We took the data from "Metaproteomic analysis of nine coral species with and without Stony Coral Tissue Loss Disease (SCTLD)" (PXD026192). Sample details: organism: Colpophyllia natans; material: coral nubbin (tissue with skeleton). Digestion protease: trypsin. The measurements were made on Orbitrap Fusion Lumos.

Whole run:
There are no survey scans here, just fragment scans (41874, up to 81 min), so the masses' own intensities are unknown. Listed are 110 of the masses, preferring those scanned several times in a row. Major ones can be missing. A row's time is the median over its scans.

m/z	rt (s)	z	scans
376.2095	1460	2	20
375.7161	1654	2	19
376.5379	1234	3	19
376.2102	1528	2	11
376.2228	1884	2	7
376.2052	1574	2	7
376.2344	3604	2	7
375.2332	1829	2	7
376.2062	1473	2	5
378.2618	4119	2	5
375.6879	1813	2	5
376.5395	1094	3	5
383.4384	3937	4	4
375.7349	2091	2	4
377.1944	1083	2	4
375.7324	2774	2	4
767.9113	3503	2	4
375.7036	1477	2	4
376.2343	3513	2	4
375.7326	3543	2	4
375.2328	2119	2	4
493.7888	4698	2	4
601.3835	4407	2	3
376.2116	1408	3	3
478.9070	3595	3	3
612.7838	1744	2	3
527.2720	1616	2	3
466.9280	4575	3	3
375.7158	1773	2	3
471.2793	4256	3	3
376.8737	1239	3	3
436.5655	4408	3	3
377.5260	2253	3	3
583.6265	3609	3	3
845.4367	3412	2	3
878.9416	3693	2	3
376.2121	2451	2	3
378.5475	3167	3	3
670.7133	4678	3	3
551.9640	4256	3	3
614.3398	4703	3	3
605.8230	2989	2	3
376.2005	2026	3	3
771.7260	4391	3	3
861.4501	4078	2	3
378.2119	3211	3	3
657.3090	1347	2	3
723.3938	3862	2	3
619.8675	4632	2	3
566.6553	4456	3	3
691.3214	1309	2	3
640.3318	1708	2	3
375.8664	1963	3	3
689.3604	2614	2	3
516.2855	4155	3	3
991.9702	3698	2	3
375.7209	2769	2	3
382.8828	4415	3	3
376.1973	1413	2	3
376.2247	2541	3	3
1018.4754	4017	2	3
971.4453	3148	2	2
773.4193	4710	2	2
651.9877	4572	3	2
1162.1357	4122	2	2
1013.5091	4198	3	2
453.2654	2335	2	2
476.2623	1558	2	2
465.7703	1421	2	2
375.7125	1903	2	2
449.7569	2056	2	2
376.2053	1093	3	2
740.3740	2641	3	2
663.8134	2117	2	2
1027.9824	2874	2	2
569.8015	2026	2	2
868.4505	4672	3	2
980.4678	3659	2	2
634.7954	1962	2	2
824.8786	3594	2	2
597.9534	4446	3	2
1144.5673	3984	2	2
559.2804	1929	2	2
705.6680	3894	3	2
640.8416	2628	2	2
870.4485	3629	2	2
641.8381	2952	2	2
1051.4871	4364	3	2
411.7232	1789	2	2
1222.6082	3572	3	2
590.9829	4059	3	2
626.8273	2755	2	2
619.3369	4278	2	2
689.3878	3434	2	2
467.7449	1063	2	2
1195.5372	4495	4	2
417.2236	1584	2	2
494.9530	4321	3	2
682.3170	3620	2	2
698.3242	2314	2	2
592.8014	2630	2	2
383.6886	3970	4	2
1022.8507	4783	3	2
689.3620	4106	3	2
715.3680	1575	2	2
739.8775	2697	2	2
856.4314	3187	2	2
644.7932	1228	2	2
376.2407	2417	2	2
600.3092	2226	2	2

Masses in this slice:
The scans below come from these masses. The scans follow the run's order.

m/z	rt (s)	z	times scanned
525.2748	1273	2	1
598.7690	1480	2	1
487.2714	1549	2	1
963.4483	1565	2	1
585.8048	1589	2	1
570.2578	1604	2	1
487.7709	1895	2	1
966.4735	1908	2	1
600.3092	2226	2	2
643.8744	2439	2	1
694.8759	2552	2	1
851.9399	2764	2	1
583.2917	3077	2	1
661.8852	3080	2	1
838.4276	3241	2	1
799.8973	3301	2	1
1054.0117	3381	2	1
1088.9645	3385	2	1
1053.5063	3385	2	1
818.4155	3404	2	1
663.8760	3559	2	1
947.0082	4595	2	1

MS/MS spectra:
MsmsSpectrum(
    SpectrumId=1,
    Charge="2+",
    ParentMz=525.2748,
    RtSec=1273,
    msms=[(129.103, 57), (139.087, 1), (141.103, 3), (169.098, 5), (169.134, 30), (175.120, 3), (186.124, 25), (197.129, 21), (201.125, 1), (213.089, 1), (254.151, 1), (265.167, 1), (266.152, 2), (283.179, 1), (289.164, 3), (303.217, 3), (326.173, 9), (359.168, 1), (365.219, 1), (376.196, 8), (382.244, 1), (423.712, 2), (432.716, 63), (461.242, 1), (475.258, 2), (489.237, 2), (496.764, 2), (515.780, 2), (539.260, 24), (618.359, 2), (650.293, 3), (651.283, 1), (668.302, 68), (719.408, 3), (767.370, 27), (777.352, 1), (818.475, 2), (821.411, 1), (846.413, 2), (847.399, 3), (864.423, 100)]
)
Sequences that fit:
1) GKPVEYSGGR, very strong, 99%
Peak labels: 169.098 [b(2)-NH3], 169.134 [internal PV-CO], 175.120 [y(1)], 186.124 [b(2)], 197.129 [internal PV], 265.167 [b(3)-H2O], 266.152 [b(3)-NH3], 283.179 [b(3)], 289.164 [y(3)], 326.173 [internal PVE], 359.168 [y(4)-NH3], 365.219 [b(4)-NH3], 376.196 [y(4)], 382.244 [b(4)], 423.712 [y(8)-H2O^2], 432.716 [y(8)^2], 489.237 [internal PVEY], 496.764 [y(9)^2], 539.260 [y(5)], 650.293 [y(6)-H2O], 668.302 [y(6)], 767.370 [y(7)], 846.413 [y(8)-H2O], 847.399 [y(8)-NH3], 864.423 [y(8)]

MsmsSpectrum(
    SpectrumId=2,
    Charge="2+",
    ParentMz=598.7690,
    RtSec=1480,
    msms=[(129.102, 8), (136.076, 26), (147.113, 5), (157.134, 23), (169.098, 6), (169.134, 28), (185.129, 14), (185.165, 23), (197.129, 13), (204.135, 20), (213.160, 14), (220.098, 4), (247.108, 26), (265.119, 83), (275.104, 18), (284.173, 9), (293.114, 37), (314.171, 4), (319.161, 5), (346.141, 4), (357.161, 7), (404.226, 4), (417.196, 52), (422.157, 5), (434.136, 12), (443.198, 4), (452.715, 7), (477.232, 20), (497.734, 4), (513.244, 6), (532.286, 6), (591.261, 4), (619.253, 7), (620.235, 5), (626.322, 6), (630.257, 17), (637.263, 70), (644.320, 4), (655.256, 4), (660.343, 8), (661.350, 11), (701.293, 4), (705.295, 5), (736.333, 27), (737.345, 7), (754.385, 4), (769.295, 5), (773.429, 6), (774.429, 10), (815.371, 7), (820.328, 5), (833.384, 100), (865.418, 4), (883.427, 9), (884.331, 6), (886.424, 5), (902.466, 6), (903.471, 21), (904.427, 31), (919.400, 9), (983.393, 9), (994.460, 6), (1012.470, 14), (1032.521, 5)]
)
Sequences that fit:
1) EYAPVC(+57.02)GTDGK, very strong, 99%
Peak labels: 129.102 [y(1)-H2O], 136.076 [Y immonium], 147.113 [y(1)], 169.098 [internal AP], 169.134 [internal PV-CO], 197.129 [internal PV], 204.135 [y(2)], 265.119 [a(2)], 275.104 [b(2)-H2O], 293.114 [b(2)], 319.161 [y(3)], 346.141 [b(3)-H2O], 357.161 [internal PVC(+57.02)], 417.196 [y(8)^2], 434.136 [internal C(+57.02)GTD], 443.198 [b(4)-H2O], 452.715 [y(9)^2], 477.232 [y(5)], 619.253 [y(6)-H2O], 620.235 [y(6)-NH3], 630.257 [internal PVC(+57.02)GTD], 637.263 [y(6)], 736.333 [y(7)], 815.371 [y(8)-H2O], 833.384 [y(8)], 904.427 [y(9)]
Further peaks fit a co-eluting peptide: YEELQQTAGR (2+), giving 404.226 [y(4)], 422.157 [b(3)], 532.286 [y(5)], 660.343 [y(6)], 773.429 [y(7)]

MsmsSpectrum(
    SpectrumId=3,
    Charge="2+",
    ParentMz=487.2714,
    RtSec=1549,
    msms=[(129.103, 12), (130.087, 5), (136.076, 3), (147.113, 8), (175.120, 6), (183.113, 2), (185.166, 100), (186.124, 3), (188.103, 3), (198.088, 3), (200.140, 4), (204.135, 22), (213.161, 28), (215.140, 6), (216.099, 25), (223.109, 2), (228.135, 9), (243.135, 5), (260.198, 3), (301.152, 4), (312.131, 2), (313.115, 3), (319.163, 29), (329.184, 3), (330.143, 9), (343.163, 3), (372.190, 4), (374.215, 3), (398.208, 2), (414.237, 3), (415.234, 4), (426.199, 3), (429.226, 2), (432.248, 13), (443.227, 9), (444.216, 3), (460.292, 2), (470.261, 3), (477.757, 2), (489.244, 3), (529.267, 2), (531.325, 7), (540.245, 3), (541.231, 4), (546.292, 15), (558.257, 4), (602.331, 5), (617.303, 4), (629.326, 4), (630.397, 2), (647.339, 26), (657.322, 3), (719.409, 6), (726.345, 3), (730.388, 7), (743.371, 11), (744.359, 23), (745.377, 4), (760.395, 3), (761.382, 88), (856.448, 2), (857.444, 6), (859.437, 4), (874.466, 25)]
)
Sequences that fit:
1) VLNTNIDGK, very strong, 99%
Peak labels: 129.103 [y(1)-H2O], 130.087 [y(1)-NH3], 147.113 [y(1)], 185.166 [a(2)], 186.124 [y(2)-H2O], 188.103 [internal NT-CO], 198.088 [internal NT-H2O], 200.140 [internal LN-CO], 204.135 [y(2)], 213.161 [b(2)], 216.099 [internal NT], 228.135 [internal LN], 301.152 [y(3)-H2O], 312.131 [internal NTN-H2O], 319.163 [y(3)], 329.184 [internal LNT], 330.143 [internal NTN], 343.163 [internal NID], 372.190 [y(7)-H2O^2], 414.237 [y(4)-H2O], 429.226 [y(8)-NH3^2], 432.248 [y(4)], 443.227 [internal LNTN], 529.267 [y(5)-NH3], 546.292 [y(5)], 629.326 [y(6)-H2O], 647.339 [y(6)], 743.371 [y(7)-H2O], 744.359 [y(7)-NH3], 761.382 [y(7)], 857.444 [y(8)-NH3], 874.466 [y(8)]

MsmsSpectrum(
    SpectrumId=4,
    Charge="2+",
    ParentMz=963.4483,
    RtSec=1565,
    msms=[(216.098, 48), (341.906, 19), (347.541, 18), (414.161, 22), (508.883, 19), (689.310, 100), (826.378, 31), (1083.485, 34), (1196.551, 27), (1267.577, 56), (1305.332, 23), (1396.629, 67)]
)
Sequences that fit:
1) TNAGSVEAIQEHPEDSNK, strong, 90%
Peak labels: 216.098 [b(2)], 414.161 [b(5)-NH3], 689.310 [y(6)], 826.378 [y(7)], 1083.485 [y(9)], 1196.551 [y(10)], 1267.577 [y(11)], 1396.629 [y(12)]

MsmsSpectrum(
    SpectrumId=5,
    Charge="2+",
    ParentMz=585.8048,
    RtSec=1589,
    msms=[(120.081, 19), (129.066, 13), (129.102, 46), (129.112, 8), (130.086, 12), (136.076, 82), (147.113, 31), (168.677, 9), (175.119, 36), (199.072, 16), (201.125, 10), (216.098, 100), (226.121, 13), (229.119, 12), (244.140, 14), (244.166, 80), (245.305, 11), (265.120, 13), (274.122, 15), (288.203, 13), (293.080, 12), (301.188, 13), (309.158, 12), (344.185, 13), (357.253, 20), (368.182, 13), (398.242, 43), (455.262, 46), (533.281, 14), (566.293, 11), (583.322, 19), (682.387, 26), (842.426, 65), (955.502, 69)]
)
Sequences that fit:
1) SQIC(+57.02)VQGPPGK, very strong, 99%
Peak labels: 129.102 [y(1)-H2O], 130.086 [y(1)-NH3], 147.113 [y(1)], 199.072 [b(2)-NH3], 216.098 [b(2)], 274.122 [internal IC(+57.02)], 301.188 [y(3)], 309.158 [internal GPPG], 398.242 [y(4)], 455.262 [y(5)], 566.293 [y(6)-NH3], 583.322 [y(6)], 682.387 [y(7)], 842.426 [y(8)], 955.502 [y(9)]

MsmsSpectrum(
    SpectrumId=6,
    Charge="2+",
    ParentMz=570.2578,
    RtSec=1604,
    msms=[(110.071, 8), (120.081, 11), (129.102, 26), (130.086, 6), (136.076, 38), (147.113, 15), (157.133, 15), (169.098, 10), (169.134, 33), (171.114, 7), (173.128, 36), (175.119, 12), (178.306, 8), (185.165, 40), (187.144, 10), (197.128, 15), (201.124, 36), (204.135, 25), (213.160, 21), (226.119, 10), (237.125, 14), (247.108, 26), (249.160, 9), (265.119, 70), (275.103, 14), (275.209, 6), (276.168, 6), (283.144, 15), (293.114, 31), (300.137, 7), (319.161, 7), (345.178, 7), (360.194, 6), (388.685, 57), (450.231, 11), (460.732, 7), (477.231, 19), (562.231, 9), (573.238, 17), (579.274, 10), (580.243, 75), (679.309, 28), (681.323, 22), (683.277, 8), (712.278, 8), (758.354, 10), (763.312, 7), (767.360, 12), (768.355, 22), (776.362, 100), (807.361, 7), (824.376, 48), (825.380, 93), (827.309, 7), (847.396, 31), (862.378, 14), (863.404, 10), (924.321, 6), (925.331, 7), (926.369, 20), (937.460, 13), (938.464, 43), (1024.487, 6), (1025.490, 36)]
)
Compared with scan 2, the neutral mass is about 57.02 Da lighter. Recurring here: scan 2's b(2), y(1), y(2), y(3) and y(5). Shifted by that mass, divided by the ion's charge: that scan's y(6) to 580.243, y(7) to 679.309, y(8) to 776.362, y(8)^2 to 388.685, y(9) to 847.396.
Sequences that fit:
1) EYAPVCGTDGK, very strong, 99%
Peak labels: 129.102 [y(1)-H2O], 130.086 [y(1)-NH3], 136.076 [Y immonium], 147.113 [y(1)], 204.135 [y(2)], 265.119 [a(2)], 275.103 [b(2)-H2O], 293.114 [b(2)], 300.137 [internal PVC], 319.161 [y(3)], 388.685 [y(8)^2], 477.231 [y(5)], 562.231 [y(6)-H2O], 573.238 [internal PVCGTD], 580.243 [y(6)], 679.309 [y(7)], 758.354 [y(8)-H2O], 776.362 [y(8)], 847.396 [y(9)]

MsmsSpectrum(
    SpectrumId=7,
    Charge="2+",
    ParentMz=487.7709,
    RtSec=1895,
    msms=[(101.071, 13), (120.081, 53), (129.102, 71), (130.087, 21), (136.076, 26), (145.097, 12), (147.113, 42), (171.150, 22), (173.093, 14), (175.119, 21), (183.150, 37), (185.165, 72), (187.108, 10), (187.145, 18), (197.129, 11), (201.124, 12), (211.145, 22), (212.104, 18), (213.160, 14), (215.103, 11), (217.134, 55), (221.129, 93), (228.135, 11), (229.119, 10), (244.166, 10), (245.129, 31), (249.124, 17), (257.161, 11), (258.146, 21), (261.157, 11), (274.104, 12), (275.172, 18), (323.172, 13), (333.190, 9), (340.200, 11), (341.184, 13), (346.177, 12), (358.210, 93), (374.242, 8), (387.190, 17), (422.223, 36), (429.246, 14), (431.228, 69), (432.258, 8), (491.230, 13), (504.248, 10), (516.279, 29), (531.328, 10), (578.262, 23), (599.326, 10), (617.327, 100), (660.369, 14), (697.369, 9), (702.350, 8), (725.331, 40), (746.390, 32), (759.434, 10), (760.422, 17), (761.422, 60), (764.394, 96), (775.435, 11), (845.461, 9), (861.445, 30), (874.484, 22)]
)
Sequences that fit:
1) LPFTSAPNK, very strong, 99%
Peak labels: 120.081 [F immonium], 129.102 [y(1)-H2O], 130.087 [y(1)-NH3], 147.113 [y(1)], 183.150 [a(2)], 211.145 [b(2)], 212.104 [internal PN], 217.134 [internal PF-CO], 221.129 [internal FT-CO], 245.129 [internal PF], 249.124 [internal FT], 261.157 [y(2)], 340.200 [b(3)-H2O], 341.184 [y(3)-NH3], 346.177 [internal PFT], 358.210 [b(3)], 422.223 [y(8)-H2O^2], 429.246 [y(4)], 431.228 [y(8)^2], 504.248 [internal PFTSA], 516.279 [y(5)], 617.327 [b(6)], 746.390 [y(7)-H2O], 764.394 [y(7)], 861.445 [y(8)]

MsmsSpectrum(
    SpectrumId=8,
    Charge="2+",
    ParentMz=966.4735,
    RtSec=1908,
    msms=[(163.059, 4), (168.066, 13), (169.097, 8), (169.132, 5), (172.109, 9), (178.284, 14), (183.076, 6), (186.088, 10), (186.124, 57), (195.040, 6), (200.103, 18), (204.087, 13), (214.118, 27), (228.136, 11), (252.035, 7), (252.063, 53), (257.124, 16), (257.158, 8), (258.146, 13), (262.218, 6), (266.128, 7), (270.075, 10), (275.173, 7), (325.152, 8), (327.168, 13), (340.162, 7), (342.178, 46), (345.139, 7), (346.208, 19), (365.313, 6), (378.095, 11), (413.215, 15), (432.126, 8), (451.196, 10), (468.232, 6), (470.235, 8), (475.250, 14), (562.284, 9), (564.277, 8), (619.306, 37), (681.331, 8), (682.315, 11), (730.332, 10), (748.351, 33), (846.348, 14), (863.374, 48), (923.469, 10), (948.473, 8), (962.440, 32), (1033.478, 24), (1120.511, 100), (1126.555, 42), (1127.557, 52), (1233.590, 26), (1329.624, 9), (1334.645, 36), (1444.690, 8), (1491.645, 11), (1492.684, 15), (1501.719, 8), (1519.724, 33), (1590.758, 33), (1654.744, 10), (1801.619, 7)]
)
Sequences that fit: unidentified

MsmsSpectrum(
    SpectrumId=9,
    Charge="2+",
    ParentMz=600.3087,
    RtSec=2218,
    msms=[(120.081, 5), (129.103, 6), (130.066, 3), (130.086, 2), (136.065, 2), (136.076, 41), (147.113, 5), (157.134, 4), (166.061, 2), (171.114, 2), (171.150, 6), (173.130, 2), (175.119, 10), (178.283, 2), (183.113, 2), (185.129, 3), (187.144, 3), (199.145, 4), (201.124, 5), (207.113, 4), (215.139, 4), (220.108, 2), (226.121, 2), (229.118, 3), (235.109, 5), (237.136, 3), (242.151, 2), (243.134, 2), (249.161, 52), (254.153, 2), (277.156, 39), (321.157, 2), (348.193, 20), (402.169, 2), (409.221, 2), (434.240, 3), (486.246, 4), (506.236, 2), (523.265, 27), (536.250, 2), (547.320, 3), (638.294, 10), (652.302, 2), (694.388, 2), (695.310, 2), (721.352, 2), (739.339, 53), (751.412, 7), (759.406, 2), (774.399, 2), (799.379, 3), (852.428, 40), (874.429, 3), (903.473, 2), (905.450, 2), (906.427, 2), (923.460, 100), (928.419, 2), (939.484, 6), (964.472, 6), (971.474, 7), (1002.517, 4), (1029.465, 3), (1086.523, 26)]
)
Sequences that fit:
1) IYAITDNAYR, very strong, 99%
Peak labels: 136.076 [Y immonium], 157.134 [internal AI-CO], 175.119 [y(1)], 185.129 [internal AI], 187.144 [internal IT-CO], 207.113 [internal YA-CO], 215.139 [internal IT], 235.109 [internal YA], 249.161 [a(2)], 277.156 [b(2)], 321.157 [y(2)-NH3], 348.193 [b(3)], 409.221 [y(3)], 506.236 [y(4)-NH3], 523.265 [y(4)], 638.294 [y(5)], 739.339 [y(6)], 852.428 [y(7)], 905.450 [y(8)-H2O], 906.427 [y(8)-NH3], 923.460 [y(8)], 1086.523 [y(9)]

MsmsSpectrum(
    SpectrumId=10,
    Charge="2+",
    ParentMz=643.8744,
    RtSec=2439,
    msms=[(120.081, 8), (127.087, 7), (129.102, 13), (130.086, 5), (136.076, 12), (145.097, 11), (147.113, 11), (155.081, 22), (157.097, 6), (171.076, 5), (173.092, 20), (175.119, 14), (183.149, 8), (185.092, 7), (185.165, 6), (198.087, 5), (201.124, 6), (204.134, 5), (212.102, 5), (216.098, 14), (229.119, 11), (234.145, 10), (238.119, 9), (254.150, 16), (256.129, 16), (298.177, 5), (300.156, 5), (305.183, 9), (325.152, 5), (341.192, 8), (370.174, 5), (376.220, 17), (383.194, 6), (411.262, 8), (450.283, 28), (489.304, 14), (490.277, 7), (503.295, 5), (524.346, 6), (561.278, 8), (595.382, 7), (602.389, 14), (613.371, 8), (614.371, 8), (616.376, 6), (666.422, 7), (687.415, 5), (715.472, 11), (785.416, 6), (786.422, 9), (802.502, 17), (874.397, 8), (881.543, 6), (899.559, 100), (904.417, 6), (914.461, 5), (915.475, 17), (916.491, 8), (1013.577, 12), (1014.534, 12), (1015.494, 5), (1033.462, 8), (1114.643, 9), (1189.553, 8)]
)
Sequences that fit:
1) ATTNPSLLLAASK, very strong, 99%
Peak labels: 129.102 [y(1)-H2O], 130.086 [y(1)-NH3], 145.097 [a(2)], 147.113 [y(1)], 155.081 [b(2)-H2O], 157.097 [internal PS-CO], 173.092 [b(2)], 185.092 [internal PS], 198.087 [internal TN-H2O], 201.124 [internal SL], 212.102 [internal NP], 216.098 [internal TN], 234.145 [y(2)], 256.129 [b(3)-H2O], 298.177 [internal PSL], 305.183 [y(3)], 370.174 [b(4)-H2O], 376.220 [y(4)], 411.262 [internal PSLL], 450.283 [y(9)^2], 489.304 [y(5)], 524.346 [internal PSLLL], 595.382 [internal PSLLLA], 602.389 [y(6)], 715.472 [y(7)], 802.502 [y(8)], 881.543 [y(9)-H2O], 899.559 [y(9)], 1114.643 [y(11)]

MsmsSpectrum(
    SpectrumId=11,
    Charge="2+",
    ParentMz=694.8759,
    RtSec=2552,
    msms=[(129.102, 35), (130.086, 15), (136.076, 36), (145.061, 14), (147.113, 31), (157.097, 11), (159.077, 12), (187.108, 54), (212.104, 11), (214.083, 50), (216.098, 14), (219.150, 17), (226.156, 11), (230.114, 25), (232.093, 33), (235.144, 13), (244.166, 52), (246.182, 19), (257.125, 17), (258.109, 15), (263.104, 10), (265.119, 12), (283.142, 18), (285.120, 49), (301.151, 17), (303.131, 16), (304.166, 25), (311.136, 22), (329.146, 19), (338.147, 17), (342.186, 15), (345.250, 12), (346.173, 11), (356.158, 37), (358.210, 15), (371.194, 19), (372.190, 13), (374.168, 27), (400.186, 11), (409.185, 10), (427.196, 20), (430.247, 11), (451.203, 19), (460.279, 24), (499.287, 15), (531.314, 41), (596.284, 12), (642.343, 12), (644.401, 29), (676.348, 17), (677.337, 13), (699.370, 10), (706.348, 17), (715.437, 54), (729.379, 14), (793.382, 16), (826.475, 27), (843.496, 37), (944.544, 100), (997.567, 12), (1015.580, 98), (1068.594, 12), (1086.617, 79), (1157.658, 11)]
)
Sequences that fit: unidentified

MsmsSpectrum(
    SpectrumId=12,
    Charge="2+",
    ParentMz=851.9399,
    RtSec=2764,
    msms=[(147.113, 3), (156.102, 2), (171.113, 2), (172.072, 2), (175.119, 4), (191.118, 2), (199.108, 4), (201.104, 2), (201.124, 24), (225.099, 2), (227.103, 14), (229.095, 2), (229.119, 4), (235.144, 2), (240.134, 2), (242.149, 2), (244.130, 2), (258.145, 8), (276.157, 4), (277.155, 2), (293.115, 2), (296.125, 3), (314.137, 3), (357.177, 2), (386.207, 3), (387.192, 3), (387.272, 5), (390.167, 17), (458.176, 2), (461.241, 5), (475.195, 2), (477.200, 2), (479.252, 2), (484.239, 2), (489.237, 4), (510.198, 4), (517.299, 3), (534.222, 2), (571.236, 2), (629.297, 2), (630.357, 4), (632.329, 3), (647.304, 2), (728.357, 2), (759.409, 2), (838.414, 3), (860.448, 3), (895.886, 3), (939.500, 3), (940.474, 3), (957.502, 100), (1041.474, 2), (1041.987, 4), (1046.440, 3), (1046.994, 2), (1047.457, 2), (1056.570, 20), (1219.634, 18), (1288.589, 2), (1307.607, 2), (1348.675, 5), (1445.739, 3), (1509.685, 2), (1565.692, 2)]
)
Sequences that fit: no confident match

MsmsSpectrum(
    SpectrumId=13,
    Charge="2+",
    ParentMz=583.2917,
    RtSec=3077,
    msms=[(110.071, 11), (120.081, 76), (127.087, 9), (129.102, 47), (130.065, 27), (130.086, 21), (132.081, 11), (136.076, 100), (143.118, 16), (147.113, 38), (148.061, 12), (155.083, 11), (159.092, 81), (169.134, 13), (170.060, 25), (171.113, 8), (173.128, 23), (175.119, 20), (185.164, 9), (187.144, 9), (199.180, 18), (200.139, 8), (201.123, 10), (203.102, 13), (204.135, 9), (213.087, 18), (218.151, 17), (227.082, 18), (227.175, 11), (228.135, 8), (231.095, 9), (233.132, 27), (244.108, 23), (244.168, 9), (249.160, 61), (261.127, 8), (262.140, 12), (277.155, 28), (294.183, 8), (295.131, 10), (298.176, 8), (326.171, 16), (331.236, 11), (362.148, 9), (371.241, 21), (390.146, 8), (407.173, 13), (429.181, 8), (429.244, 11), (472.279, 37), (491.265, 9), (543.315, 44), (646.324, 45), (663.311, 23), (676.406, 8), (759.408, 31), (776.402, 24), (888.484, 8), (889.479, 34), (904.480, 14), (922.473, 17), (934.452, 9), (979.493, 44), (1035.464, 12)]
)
Sequences that fit:
1) WGYICPDIAK, very strong, 99%
Peak labels: 129.102 [y(1)-H2O], 130.086 [y(1)-NH3], 136.076 [Y immonium], 147.113 [y(1)], 159.092 [W immonium], 200.139 [y(2)-H2O], 201.123 [y(2)-NH3], 218.151 [y(2)], 244.108 [b(2)], 326.171 [internal PDI], 331.236 [y(3)], 407.173 [b(3)], 429.181 [internal ICPD], 543.315 [y(5)], 646.324 [y(6)], 759.408 [y(7)], 922.473 [y(8)], 979.493 [y(9)]

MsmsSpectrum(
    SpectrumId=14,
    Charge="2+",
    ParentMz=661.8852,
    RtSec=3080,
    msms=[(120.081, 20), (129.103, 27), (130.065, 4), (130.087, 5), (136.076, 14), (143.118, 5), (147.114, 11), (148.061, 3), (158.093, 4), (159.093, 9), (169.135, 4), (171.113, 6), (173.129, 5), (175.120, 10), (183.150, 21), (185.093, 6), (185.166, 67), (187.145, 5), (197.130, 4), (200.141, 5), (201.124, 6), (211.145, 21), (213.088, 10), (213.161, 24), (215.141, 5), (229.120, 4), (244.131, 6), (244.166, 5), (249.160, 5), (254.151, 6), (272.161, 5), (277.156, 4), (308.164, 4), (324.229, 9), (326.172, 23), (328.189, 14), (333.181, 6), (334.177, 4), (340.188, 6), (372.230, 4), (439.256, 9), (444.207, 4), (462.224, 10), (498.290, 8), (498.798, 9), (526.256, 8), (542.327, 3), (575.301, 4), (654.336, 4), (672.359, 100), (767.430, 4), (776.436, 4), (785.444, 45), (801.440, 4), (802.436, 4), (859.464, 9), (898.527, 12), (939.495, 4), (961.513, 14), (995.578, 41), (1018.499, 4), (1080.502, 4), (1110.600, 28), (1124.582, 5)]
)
Sequences that fit:
1) LVDPILPIEGEK, very strong, 99%
Peak labels: 129.103 [y(1)-H2O], 130.087 [y(1)-NH3], 147.114 [y(1)], 183.150 [internal PI-CO], 185.093 [internal DP-CO], 185.166 [a(2)], 211.145 [internal PI], 213.088 [internal DP], 213.161 [b(2)], 324.229 [internal PIL], 326.172 [internal DPI], 328.189 [b(3)], 333.181 [y(3)], 340.188 [internal PIE], 439.256 [internal DPIL], 444.207 [y(4)-H2O], 462.224 [y(4)], 498.290 [y(9)^2], 526.256 [internal PIEGE], 575.301 [y(5)], 672.359 [y(6)], 767.430 [y(7)-H2O], 785.444 [y(7)], 898.527 [y(8)], 995.578 [y(9)], 1110.600 [y(10)]

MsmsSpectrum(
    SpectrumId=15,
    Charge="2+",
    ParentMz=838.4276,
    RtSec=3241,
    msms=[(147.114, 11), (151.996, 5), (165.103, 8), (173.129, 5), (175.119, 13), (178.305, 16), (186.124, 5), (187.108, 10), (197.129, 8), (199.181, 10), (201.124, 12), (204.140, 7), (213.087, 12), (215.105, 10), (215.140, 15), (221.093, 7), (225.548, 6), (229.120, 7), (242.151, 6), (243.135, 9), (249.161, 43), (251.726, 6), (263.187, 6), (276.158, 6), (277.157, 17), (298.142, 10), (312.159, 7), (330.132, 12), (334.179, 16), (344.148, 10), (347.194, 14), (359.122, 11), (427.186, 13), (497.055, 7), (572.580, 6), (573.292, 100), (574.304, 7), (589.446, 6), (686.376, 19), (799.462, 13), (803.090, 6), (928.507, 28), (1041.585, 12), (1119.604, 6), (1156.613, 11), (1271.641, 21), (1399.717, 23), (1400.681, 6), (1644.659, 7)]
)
Sequences that fit:
1) IYGADDIELLPEAQ(+0.98)K, very strong, 99%
Peak labels: 147.114 [y(1)], 201.124 [internal DI-CO], 215.140 [internal IE-CO], 221.093 [internal YG], 229.120 [internal DI], 243.135 [internal IE], 249.161 [a(2)], 276.158 [y(2)], 277.157 [b(2)], 298.142 [internal PEA], 330.132 [internal EAQ(+0.98)], 334.179 [b(3)], 344.148 [internal DDI], 347.194 [y(3)], 359.122 [internal GADD], 427.186 [internal PEAQ(+0.98)], 573.292 [y(5)], 686.376 [y(6)], 799.462 [y(7)], 928.507 [y(8)], 1041.585 [y(9)], 1156.613 [y(10)], 1271.641 [y(11)], 1399.717 [y(13)]

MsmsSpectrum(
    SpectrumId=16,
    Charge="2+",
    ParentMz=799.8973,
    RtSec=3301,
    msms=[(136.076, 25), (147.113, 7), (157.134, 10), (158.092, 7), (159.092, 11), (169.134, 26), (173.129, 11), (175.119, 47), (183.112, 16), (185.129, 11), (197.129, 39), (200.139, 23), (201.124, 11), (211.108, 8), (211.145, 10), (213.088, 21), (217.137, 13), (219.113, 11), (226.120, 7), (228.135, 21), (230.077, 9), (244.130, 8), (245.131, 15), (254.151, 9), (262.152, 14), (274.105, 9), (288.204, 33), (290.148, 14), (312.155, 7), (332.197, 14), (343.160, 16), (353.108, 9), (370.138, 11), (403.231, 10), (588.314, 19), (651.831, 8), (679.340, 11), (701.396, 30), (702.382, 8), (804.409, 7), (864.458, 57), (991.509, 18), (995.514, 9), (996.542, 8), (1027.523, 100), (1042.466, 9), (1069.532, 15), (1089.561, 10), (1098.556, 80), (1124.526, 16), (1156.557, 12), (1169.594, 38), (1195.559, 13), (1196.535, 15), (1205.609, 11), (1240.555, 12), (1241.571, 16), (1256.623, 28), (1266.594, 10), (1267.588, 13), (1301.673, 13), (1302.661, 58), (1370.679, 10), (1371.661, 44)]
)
Sequences that fit:
1) LNDSAAYYLNALDR, very strong, 99%
Peak labels: 136.076 [Y immonium], 157.134 [internal AL-CO], 158.092 [y(1)-NH3], 175.119 [y(1)], 185.129 [internal AL], 200.139 [a(2)], 211.108 [b(2)-NH3], 228.135 [b(2)], 230.077 [internal ND], 274.105 [internal DSA], 290.148 [y(2)], 343.160 [b(3)], 403.231 [y(3)], 588.314 [y(5)], 701.396 [y(6)], 864.458 [y(7)], 1027.523 [y(8)], 1098.556 [y(9)], 1169.594 [y(10)], 1256.623 [y(11)], 1371.661 [y(12)]

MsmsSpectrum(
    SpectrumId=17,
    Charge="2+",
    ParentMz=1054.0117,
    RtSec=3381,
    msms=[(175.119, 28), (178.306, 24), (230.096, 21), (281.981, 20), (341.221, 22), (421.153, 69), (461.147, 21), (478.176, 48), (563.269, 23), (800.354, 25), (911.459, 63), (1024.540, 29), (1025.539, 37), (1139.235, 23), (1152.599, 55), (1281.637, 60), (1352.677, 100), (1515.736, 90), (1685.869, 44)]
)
Sequences that fit:
1) C(+57.02)PYGLYAEQLSGTAFTATR selected as M+1, very strong, 99%
Peak labels: 175.119 [y(1)], 230.096 [a(2)], 421.153 [b(3)], 478.176 [b(4)], 911.459 [y(9)], 1024.540 [y(10)], 1025.539 [y(10) 13C], 1152.599 [y(11)], 1281.637 [y(12)], 1352.677 [y(13)], 1515.736 [y(14)], 1685.869 [y(16)]

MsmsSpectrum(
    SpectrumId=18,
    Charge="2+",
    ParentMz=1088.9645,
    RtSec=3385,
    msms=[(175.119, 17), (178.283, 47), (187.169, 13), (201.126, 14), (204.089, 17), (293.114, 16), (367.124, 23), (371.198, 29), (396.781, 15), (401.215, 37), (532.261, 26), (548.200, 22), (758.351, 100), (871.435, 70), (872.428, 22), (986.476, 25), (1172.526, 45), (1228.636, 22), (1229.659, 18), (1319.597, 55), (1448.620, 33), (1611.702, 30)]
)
Sequences that fit:
1) EDGTYYEFGEDIPEMPER, very strong, 99%
Peak labels: 175.119 [y(1)], 293.114 [internal YE], 401.215 [y(3)], 532.261 [y(4)], 548.200 [b(5)-H2O], 758.351 [y(6)], 871.435 [y(7)], 1172.526 [y(10)], 1319.597 [y(11)], 1611.702 [y(13)]

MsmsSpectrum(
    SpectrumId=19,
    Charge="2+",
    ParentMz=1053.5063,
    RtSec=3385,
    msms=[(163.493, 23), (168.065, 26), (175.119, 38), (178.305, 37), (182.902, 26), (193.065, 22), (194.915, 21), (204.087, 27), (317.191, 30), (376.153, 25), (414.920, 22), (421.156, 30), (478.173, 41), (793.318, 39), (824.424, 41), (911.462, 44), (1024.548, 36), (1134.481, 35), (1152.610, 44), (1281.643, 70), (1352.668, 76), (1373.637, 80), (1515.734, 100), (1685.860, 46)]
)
Sequences that fit:
1) C(+57.02)PYGLYAEQLSGTAFTATR, very strong, 99%
Peak labels: 175.119 [y(1)], 421.156 [b(3)], 478.173 [b(4)], 824.424 [y(8)], 911.462 [y(9)], 1024.548 [y(10)], 1152.610 [y(11)], 1281.643 [y(12)], 1352.668 [y(13)], 1515.734 [y(14)], 1685.860 [y(16)]

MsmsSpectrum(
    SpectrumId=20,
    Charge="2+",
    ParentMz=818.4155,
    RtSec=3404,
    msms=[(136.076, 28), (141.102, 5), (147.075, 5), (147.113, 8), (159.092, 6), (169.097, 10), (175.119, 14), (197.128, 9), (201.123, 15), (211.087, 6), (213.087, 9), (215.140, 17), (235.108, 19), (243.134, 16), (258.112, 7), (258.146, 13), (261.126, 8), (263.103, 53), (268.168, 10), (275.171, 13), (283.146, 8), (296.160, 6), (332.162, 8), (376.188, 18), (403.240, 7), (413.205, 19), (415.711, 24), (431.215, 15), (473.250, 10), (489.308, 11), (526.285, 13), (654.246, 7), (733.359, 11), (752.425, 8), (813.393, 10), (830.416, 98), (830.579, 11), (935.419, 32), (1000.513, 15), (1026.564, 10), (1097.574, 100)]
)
Sequences that fit:
1) DFLYPAVPPYPGSGR, very strong, 98%
Peak labels: 136.076 [Y immonium], 141.102 [internal PA-CO], 169.097 [internal PA], 175.119 [y(1)], 197.128 [internal VP], 235.108 [a(2)], 263.103 [b(2)], 268.168 [internal PAV], 332.162 [internal YPA], 376.188 [b(3)], 415.711 [y(8)^2], 473.250 [y(5)], 733.359 [y(7)], 813.393 [y(8)-NH3], 830.416 [y(8)], 1000.513 [b(9)], 1097.574 [y(11)]

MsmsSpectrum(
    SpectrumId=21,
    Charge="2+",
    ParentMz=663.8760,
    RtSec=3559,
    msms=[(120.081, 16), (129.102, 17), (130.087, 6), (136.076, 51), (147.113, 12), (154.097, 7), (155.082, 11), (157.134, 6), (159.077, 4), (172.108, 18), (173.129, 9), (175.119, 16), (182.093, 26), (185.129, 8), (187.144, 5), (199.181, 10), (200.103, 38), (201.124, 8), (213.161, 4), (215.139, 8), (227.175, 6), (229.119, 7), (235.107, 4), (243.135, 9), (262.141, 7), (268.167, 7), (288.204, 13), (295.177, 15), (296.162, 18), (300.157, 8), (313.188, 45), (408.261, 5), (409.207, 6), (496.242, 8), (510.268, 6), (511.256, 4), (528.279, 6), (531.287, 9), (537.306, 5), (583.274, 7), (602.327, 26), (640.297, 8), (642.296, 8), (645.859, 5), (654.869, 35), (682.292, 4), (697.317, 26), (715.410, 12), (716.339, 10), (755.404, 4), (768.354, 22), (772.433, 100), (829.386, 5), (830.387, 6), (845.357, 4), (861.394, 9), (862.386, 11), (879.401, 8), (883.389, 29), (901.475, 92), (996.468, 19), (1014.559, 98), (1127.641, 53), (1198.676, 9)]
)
Sequences that fit:
1) QAILEGLANELR, very strong, 99%
Peak labels: 157.134 [internal AI-CO], 172.108 [a(2)], 175.119 [y(1)], 182.093 [b(2)-H2O], 185.129 [internal AI], 199.181 [internal IL-CO], 200.103 [b(2)], 215.139 [internal LE-CO], 227.175 [internal IL], 243.135 [internal LE], 288.204 [y(2)], 295.177 [b(3)-H2O], 296.162 [b(3)-NH3], 300.157 [internal LEG], 313.188 [b(3)], 408.261 [b(4)-H2O], 531.287 [y(4)], 537.306 [b(5)-H2O], 602.327 [y(5)], 654.869 [precursor-H2O^2], 715.410 [y(6)], 755.404 [y(7)-NH3], 772.433 [y(7)], 901.475 [y(8)], 1014.559 [y(9)], 1127.641 [y(10)], 1198.676 [y(11)]

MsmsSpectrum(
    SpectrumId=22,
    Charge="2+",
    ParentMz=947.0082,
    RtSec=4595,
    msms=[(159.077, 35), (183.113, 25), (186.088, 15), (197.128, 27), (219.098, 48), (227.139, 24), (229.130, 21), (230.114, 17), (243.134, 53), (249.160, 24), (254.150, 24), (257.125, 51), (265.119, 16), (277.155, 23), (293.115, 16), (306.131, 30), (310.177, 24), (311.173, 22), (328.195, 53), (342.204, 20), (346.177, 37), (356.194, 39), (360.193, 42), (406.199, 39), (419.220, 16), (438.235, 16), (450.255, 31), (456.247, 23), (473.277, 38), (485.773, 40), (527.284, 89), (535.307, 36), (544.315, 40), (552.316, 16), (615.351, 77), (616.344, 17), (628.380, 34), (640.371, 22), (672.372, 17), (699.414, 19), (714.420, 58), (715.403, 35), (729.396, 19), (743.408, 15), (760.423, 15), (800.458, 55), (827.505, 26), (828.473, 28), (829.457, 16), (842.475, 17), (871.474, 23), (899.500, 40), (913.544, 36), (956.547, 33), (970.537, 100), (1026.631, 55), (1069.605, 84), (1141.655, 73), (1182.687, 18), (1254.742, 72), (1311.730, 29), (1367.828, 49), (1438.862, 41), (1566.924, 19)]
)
Sequences that fit:
1) VGAGAPVYLAAVLEYLSAE, very strong, 99%
Peak labels: 186.088 [internal GAG], 219.098 [y(2)], 257.125 [internal GAGA], 306.131 [y(3)], 342.204 [internal VLE], 356.194 [b(5)], 360.193 [internal PVY], 406.199 [internal LEY], 473.277 [internal PVYL], 544.315 [internal PVYLA], 552.316 [b(7)], 615.351 [internal PVYLAA], 899.500 [b(10)], 970.537 [b(11)], 1069.605 [b(12)], 1182.687 [b(13)], 1311.730 [b(14)]

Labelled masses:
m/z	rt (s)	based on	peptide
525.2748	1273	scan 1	GKPVEYSGGR
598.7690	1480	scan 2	EYAPVC(+57.02)GTDGK
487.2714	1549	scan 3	VLNTNIDGK
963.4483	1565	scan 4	TNAGSVEAIQEHPEDSNK
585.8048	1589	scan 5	SQIC(+57.02)VQGPPGK
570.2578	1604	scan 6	EYAPVCGTDGK
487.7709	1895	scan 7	LPFTSAPNK
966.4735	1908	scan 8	no label
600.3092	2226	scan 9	IYAITDNAYR
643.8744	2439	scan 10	ATTNPSLLLAASK
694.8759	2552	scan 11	no label
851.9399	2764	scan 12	no label
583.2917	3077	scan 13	WGYICPDIAK
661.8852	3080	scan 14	LVDPILPIEGEK
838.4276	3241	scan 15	IYGADDIELLPEAQ(+0.98)K
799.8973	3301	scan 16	LNDSAAYYLNALDR
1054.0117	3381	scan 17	C(+57.02)PYGLYAEQLSGTAFTATR selected as M+1
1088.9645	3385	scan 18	EDGTYYEFGEDIPEMPER
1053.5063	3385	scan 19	C(+57.02)PYGLYAEQLSGTAFTATR
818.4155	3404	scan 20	DFLYPAVPPYPGSGR
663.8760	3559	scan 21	QAILEGLANELR
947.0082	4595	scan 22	VGAGAPVYLAAVLEYLSAE